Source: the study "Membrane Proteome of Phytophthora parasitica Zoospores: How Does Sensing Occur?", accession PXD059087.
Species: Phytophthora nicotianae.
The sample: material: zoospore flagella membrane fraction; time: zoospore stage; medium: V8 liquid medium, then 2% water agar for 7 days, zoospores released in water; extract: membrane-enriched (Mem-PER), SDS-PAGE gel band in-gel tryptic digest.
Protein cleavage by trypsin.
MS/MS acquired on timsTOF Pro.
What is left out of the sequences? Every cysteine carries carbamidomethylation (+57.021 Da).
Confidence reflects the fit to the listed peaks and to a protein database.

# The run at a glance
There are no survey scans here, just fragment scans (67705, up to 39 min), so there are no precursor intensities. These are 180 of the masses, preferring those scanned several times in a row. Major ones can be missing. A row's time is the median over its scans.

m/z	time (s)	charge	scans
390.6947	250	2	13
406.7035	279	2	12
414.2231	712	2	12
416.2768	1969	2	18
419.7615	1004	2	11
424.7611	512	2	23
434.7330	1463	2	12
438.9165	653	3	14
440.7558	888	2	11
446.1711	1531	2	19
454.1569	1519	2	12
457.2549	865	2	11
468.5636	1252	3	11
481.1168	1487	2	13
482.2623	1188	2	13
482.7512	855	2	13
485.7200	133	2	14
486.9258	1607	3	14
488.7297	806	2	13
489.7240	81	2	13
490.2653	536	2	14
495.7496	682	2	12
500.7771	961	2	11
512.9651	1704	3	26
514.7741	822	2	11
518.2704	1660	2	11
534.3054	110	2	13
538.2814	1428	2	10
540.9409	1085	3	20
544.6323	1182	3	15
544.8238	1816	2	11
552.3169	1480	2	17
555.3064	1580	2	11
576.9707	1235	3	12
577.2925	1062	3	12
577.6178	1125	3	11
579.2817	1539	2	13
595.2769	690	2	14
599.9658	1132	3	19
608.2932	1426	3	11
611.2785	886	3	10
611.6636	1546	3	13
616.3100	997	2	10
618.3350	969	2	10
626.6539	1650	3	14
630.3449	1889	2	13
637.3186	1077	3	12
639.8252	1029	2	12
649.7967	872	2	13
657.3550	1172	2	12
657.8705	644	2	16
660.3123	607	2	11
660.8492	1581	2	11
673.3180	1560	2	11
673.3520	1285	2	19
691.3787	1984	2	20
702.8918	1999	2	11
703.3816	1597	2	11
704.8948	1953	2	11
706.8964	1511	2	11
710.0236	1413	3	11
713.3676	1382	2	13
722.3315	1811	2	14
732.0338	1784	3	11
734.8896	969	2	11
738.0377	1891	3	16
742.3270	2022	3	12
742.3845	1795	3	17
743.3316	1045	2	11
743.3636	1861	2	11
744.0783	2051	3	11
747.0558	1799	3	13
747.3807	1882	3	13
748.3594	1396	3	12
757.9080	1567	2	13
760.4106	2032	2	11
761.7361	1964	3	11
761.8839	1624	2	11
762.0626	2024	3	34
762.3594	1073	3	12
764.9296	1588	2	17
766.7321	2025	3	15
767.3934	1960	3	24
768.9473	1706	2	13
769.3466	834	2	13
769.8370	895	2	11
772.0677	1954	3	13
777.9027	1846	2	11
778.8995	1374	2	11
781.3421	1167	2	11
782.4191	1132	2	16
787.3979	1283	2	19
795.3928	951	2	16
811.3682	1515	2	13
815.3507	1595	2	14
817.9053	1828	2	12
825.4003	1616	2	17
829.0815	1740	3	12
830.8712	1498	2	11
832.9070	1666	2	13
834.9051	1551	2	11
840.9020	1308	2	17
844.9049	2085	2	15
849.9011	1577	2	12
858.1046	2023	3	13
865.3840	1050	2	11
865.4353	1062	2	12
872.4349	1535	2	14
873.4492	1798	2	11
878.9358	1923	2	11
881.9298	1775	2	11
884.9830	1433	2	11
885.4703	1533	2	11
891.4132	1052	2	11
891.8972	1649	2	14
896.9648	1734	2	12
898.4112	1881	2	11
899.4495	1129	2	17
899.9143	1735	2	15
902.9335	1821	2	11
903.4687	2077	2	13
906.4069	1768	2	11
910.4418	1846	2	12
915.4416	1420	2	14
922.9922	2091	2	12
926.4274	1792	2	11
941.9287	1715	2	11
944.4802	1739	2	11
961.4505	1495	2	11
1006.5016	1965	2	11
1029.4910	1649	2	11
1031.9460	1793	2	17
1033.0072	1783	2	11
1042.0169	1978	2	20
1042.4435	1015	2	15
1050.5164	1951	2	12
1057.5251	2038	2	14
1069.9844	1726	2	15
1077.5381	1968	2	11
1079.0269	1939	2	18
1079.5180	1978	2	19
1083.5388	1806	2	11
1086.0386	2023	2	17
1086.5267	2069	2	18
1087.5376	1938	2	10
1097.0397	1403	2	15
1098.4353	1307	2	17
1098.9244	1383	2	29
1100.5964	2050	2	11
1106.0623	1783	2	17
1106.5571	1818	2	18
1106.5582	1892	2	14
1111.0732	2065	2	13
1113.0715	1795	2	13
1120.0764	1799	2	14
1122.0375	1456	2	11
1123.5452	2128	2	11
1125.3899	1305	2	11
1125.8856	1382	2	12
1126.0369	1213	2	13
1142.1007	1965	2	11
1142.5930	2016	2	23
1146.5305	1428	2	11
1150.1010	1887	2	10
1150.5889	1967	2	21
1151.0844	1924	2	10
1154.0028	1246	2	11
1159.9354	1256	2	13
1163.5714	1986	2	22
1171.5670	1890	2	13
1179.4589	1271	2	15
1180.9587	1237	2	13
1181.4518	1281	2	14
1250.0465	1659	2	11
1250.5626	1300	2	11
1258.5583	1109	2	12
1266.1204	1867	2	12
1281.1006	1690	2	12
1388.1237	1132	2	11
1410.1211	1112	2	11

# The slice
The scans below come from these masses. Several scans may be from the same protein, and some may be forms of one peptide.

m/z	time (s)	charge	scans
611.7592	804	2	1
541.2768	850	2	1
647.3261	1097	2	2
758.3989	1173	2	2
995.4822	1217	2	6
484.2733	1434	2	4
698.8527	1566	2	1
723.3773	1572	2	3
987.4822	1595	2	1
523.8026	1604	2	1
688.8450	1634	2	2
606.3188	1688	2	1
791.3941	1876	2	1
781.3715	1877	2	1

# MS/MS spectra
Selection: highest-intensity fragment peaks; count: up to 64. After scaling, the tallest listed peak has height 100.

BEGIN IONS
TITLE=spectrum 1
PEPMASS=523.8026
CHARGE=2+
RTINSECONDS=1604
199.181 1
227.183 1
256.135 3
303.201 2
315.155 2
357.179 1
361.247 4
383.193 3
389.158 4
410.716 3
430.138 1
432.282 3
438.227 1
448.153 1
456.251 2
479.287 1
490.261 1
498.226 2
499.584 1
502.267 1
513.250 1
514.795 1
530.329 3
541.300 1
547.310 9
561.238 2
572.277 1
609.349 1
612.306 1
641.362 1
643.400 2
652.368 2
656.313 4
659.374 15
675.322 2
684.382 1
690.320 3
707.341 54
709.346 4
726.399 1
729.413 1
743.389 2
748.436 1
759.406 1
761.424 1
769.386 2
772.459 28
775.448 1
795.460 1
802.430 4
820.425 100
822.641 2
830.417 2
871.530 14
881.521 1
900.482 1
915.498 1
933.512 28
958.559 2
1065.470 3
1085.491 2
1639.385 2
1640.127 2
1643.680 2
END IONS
Candidate: LLLCDATLK
Confidence: near certain
Ion assignments: y7 820.425, y6 707.341, y8 933.512, y5 547.310, y3 361.247, y6-NH3 690.320, y7²⁺ 410.716, y4 432.282, b7-H2O 769.386, b8 900.482, y8-H2O 915.498, int CDAT 448.153, a2 199.181, precursor-H2O²⁺ 514.795
Another precursor seems to contribute: SSVLENIVGK, charge 2, m/z 523.30; its peaks: y3 303.201, y5 530.329, y6 659.374, y7 772.459, y8 871.530, y9 958.559

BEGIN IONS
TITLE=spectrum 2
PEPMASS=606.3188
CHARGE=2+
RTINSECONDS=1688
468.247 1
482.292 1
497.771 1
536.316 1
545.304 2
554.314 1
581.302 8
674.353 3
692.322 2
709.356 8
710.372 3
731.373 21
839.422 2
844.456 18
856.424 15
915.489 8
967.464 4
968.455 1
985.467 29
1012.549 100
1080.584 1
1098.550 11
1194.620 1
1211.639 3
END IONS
Candidate: ILEFQGYDVK
Confidence: near certain
Ion assignments: y8 985.467, y7 856.424, y9 1098.550, y5 581.302, y6 709.356, y8-H2O 967.464, precursor 1211.639, y6-NH3 692.322
Another precursor seems to contribute: SIPALGELEQR, charge 2, m/z 606.84; its peaks: y4 545.304, y5 674.353, y6 731.373, y7 844.456, y8 915.489, y9 1012.549

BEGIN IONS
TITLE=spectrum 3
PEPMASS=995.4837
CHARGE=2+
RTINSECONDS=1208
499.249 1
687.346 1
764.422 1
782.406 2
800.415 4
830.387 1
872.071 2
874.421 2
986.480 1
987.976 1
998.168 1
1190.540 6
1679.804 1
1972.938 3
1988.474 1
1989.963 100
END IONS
Candidate: IEAGQTSLPM[Oxidation]DQVDAAAEK
Confidence: toss-up
Ion assignments: y11 1190.540, b8 800.415, b8-H2O 782.406, y17²⁺ 874.421, b5 499.249, y16-NH3²⁺ 830.387, precursor-H2O²⁺ 986.480

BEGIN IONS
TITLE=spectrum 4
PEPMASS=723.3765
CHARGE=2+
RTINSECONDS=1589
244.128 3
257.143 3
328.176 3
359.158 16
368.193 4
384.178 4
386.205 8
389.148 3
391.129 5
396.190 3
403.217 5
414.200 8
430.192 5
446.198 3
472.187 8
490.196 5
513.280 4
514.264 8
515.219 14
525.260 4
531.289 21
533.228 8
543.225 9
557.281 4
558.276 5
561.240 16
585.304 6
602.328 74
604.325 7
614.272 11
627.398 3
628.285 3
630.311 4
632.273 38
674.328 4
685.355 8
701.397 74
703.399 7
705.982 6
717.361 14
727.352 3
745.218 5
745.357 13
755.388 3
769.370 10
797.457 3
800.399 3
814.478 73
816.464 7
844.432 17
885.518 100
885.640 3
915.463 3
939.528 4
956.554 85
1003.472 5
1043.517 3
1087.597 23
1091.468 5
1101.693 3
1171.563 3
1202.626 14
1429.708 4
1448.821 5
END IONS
Candidate: SGVDMAALVAQQQK
Confidence: near certain
Ion assignments: y8 885.518, y9 956.554, y6 701.397, y5 602.328, y7 814.478, b7 632.273, y10 1087.597, y4 531.289, b9 844.432, b4 359.158, b6 561.240, y11 1202.626, a8 717.361, b8 745.357, b6-H2O 543.225, b5-H2O 472.187, y4-NH3 514.264, y3-NH3 386.205, y5-NH3 585.304, b5 490.196, y4-H2O 513.280, y9-NH3 939.528, y7-NH3 797.457, b8-H2O 727.352, b10 915.463, b3 244.128, b11 1043.517, int DMAA 389.148

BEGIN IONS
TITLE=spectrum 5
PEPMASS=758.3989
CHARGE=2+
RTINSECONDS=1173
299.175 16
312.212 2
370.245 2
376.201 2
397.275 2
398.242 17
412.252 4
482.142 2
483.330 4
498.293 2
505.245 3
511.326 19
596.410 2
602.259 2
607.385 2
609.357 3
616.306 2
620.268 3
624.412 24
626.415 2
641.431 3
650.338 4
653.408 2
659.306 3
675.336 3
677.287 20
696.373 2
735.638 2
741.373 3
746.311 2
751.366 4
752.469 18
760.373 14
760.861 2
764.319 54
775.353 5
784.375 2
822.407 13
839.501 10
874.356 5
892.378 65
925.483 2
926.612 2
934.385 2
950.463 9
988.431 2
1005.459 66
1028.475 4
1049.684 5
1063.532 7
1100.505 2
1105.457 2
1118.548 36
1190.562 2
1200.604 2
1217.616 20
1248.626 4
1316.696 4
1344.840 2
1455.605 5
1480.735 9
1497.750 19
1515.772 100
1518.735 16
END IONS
Candidate: AQVVLLQSGDENSR
Confidence: near certain
Ion assignments: y9 1005.459, y8 892.378, y7 764.319, y10 1118.548, b6 624.412, y6 677.287, y11 1217.616, b5 511.326, b7 752.469, b4 398.242, b3 299.175, b8 839.501, y12 1316.696, a5 483.330, y12-NH3²⁺ 650.338, y5 620.268, y7-H2O 746.311, b6-NH3 607.385, y5-H2O 602.259, a4 370.245, y9-NH3 988.431

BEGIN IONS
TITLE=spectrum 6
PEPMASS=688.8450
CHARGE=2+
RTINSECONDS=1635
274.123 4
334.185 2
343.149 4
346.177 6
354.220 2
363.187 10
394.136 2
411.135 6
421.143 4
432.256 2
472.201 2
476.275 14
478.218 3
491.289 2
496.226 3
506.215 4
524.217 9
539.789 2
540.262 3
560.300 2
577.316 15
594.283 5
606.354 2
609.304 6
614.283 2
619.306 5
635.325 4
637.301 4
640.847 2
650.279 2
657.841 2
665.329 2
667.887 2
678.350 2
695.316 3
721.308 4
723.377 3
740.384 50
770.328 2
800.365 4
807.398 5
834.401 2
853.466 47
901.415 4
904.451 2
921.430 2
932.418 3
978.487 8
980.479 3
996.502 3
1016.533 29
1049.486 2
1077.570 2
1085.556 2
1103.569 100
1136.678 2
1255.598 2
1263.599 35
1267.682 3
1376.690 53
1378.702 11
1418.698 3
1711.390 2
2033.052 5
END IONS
Candidate: LCSYLYTISEK
Confidence: near certain
Ion assignments: y9 1103.569, y6 740.384, y7 853.466, y10 1263.599, y8 1016.533, y5 577.316, y4 476.275, y3 363.187, b4 524.217, a5 609.304, int CSY 411.135, b4-H2O 506.215, b5 637.301, b3-H2O 343.149, b7 901.415, b2 274.123, b6 800.365, b8-H2O 996.502, a4 496.226, y5-NH3 560.300, y9-H2O 1085.556, int LYTI 491.289

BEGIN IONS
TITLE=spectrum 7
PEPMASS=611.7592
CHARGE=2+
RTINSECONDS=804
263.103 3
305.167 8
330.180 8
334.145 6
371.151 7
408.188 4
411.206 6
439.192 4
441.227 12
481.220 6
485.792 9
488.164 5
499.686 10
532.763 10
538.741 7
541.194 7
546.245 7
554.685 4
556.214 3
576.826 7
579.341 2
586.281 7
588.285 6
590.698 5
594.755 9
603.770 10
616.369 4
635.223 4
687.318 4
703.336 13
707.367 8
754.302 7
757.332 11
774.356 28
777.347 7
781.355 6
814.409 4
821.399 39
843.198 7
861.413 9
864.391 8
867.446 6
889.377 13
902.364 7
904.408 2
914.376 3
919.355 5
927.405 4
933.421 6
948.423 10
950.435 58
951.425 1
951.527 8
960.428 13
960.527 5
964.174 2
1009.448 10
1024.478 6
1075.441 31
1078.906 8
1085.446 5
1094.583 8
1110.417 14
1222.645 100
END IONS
Candidate: FDADADFHER
Confidence: near certain
Ion assignments: y9 1075.441, y6 774.356, y7 889.377, y8 960.428, y3 441.227, y6-NH3 757.332, b3 334.145, y4 588.285, b8 919.355, b6 635.223, b2 263.103

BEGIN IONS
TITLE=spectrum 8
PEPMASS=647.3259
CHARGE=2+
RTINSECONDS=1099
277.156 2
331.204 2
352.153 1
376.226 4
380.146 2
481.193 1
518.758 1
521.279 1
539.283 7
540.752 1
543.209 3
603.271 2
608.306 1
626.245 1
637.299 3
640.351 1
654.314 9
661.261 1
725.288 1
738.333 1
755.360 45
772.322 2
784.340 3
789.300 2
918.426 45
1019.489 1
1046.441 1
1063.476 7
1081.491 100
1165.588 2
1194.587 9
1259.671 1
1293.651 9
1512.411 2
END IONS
Candidate: VIYYTDYTQK
Confidence: near certain
Ion assignments: y8 1081.491, b6 755.360, b7 918.426, y5 654.314, precursor 1293.651, y9 1194.587, y8-H2O 1063.476, b4 539.283, b3 376.226, y5-NH3 637.299, int YYTD 543.209, int YTD 380.146, int IY 277.156, b4-H2O 521.279, y6-NH3 738.333, int TDYT 481.193, b8 1019.489, b5 640.351

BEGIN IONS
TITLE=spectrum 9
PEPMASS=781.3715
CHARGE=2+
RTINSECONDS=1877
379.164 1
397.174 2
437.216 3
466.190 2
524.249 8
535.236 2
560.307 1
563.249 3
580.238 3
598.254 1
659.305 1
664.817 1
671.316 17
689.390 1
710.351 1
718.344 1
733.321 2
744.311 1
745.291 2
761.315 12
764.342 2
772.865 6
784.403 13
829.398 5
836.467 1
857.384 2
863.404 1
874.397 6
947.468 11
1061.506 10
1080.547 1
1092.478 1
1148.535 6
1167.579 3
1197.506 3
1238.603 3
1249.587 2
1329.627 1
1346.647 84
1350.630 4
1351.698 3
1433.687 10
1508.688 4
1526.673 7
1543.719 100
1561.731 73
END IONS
Candidate: QSPTSNYIFSFDR
Confidence: near certain
Ion assignments: y11 1346.647, precursor 1561.731, y5 671.316, y6 784.403, b7-NH3 761.315, y7 947.468, y12 1433.687, y8 1061.506, y4 524.249, precursor-NH3²⁺ 772.865, y9 1148.535, b8-NH3 874.397, y3 437.216, int PTSNY 563.249, y10 1249.587, b4-NH3 397.174, b6-NH3 598.254, y11-H2O²⁺ 664.817, y11-NH3 1329.627

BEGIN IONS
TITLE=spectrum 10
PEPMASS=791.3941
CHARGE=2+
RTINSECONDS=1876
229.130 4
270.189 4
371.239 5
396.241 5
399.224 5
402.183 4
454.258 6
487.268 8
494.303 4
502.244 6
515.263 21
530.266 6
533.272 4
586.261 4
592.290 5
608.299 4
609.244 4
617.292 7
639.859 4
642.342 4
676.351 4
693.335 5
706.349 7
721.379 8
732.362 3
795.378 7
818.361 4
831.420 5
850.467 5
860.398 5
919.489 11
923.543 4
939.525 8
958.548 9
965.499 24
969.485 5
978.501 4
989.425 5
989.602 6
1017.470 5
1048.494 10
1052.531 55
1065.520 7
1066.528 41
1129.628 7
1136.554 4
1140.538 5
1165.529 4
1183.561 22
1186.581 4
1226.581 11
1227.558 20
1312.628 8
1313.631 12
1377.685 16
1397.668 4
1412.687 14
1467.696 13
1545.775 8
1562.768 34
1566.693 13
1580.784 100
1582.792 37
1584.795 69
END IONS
Candidate: GIVEMSN[Deamidated]GAEVVFTK
Confidence: near certain
Ion assignments: y10 1052.531, y9 965.499, y11 1183.561, y12 13C 1313.631, y12 1312.628, y13²⁺ 706.349, b6 617.292, b5 530.266, b4 399.224, y8 850.467, y11²⁺ 592.290, b10 989.425, b9 860.398, y4 494.303

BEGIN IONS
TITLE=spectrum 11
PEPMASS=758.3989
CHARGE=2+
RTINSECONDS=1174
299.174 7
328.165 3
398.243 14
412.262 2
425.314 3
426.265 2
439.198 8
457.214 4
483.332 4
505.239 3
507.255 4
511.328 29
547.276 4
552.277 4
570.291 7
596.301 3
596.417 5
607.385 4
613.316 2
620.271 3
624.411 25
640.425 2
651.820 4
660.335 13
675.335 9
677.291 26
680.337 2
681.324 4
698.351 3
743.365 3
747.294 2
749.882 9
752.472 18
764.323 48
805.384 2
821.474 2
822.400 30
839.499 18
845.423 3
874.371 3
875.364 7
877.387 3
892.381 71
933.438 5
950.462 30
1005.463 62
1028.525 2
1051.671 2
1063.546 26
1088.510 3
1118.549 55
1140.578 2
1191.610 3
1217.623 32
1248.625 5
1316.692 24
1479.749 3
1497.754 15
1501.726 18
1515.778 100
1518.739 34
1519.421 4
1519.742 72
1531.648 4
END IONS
Same precursor as scan 5 and at about the same time. The peaks in common include scan 5's y5, y6, y7, y8, y9, y10, y11 and y12.
Candidate: AQVVLLQSGDENSR
Confidence: near certain
Ion assignments: precursor 1515.778, y8 892.381, y9 1005.463, y10 1118.549, y7 764.323, y11 1217.623, b5 511.328, y6 677.291, b6 624.411, y12 1316.692, b7 752.472, b8 839.499, b4 398.243, precursor-NH3²⁺ 749.882, b3 299.174, y8-NH3 875.364, a6 596.417, b6-NH3 607.385, a5 483.332, y8-H2O 874.371, y5 620.271, int VVLL 425.314, y4 505.239, y7-NH3 747.294

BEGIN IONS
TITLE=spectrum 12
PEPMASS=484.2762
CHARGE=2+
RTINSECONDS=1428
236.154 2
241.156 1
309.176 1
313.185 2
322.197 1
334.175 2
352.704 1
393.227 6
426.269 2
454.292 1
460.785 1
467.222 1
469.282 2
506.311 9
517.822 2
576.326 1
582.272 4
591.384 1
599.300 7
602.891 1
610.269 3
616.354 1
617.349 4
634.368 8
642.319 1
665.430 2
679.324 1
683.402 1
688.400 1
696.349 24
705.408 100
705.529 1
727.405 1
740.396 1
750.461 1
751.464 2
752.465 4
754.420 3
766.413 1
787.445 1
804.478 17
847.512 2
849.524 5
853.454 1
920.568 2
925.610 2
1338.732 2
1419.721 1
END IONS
Candidate: YVAQLFAR
Confidence: near certain
Ion assignments: y6 705.408, y7 804.478, y4 506.311, y5 634.368, y3 393.227, y5-NH3 617.349, b3 334.175, y7-NH3 787.445, y5-NH3²⁺ 309.176

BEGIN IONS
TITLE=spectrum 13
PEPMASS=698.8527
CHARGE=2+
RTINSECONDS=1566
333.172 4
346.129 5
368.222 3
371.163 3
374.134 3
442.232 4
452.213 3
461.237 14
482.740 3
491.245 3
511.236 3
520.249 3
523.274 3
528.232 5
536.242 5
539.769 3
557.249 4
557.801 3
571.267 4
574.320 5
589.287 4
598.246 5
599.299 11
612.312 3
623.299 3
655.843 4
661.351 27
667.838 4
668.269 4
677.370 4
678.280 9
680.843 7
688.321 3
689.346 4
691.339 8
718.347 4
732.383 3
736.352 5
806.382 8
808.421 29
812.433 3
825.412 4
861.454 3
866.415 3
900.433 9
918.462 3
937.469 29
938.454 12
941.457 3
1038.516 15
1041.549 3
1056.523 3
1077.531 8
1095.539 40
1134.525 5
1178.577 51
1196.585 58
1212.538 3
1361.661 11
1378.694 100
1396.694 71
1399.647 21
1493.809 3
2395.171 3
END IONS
Candidate: SLTGTEFSIGAADK
Confidence: near certain
Ion assignments: precursor 1396.694, y12 1196.585, y12-H2O 1178.577, y11 1095.539, y9 937.469, y8 808.421, y7 661.351, y10 1038.516, y5 461.237, y11-H2O 1077.531, y6 574.320, b7 736.352, y3 333.172, b6-H2O 571.267, b6 589.287, b5-H2O 442.232, b7-H2O 718.347, b9-H2O 918.462

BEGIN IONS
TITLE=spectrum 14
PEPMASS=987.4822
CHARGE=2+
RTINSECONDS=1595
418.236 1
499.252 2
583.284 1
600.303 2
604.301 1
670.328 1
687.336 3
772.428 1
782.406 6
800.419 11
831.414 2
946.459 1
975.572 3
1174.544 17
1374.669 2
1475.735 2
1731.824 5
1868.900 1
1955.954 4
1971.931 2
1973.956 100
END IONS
Candidate: IEAGQTSLPMDQVDAAAEK
Confidence: near certain
Ion assignments: precursor 1973.956, y11 1174.544, b8 800.419, b8-H2O 782.406, y17 1731.824, b7 687.336, b6 600.303, y13 1374.669, b5 499.252, y8 831.414, y14 1475.735, y9 946.459, b6-NH3 583.284, y4 418.236, a8 772.428, y6 604.301

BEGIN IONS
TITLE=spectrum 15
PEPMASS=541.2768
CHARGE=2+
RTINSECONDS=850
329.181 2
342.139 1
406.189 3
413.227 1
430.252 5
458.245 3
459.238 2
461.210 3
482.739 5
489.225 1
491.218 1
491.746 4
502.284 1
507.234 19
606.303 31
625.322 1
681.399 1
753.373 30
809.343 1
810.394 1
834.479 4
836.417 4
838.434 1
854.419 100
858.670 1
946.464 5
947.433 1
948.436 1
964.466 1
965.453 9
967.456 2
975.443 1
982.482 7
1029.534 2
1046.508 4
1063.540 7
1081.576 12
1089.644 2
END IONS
Candidate: VQTFVTACR
Confidence: near certain
Ion assignments: y7 854.419, y5 606.303, y6 753.373, y4 507.234, y8-NH3 965.453, y8 982.482, y8-H2O²⁺ 482.739, y7-H2O 836.417, y8²⁺ 491.746, y3 406.189, b4-H2O 458.245, b3 329.181, y8-H2O 964.466, y4-H2O 489.225

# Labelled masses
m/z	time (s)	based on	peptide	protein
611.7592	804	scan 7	FDADADFHER	arginine--tRNA ligase (A0A0W8CVB7)
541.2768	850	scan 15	VQTFVTACR	arginine--tRNA ligase (A0A0W8CVB7)
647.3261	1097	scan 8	VIYYTDYTQK	arginine--tRNA ligase (A0A0W8CVB7)
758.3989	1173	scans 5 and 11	AQVVLLQSGDENSR	arginine--tRNA ligase (A0A0W8CVB7)
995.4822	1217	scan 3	IEAGQTSLPM[Oxidation]DQVDAAAEK (uncertain)	arginine--tRNA ligase (A0A0W8CVB7), if the peptide is right
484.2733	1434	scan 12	YVAQLFAR	arginine--tRNA ligase (A0A0W8CVB7)
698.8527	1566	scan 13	SLTGTEFSIGAADK	arginine--tRNA ligase (A0A0W8CVB7)
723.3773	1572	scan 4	SGVDMAALVAQQQK	arginine--tRNA ligase (A0A0W8CVB7)
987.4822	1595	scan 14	IEAGQTSLPMDQVDAAAEK	arginine--tRNA ligase (A0A0W8CVB7)
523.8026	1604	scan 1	LLLCDATLK	arginine--tRNA ligase (A0A0W8CVB7)
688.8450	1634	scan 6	LCSYLYTISEK	arginine--tRNA ligase (A0A0W8CVB7)
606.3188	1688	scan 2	ILEFQGYDVK	arginine--tRNA ligase (A0A0W8CVB7)
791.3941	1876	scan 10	GIVEMSN[Deamidated]GAEVVFTK	arginine--tRNA ligase (A0A0W8CVB7)
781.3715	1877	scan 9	QSPTSNYIFSFDR	arginine--tRNA ligase (A0A0W8CVB7)

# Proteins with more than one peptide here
- Scans 1, 2, 4, 5, 6, 7, 8, 9, 10, 11, 12, 13, 14 and 15: 13 peptides of arginine--tRNA ligase (AM587_10016603, A0A0W8CVB7). These scans cover residues 21-34, 168-175, 383-392, 439-448, 451-464, 512-526, 563-572, 640-658, 671-683, 709-722, 760-779 and 790-798 of its 815 residues. Scan 3 may belong here too.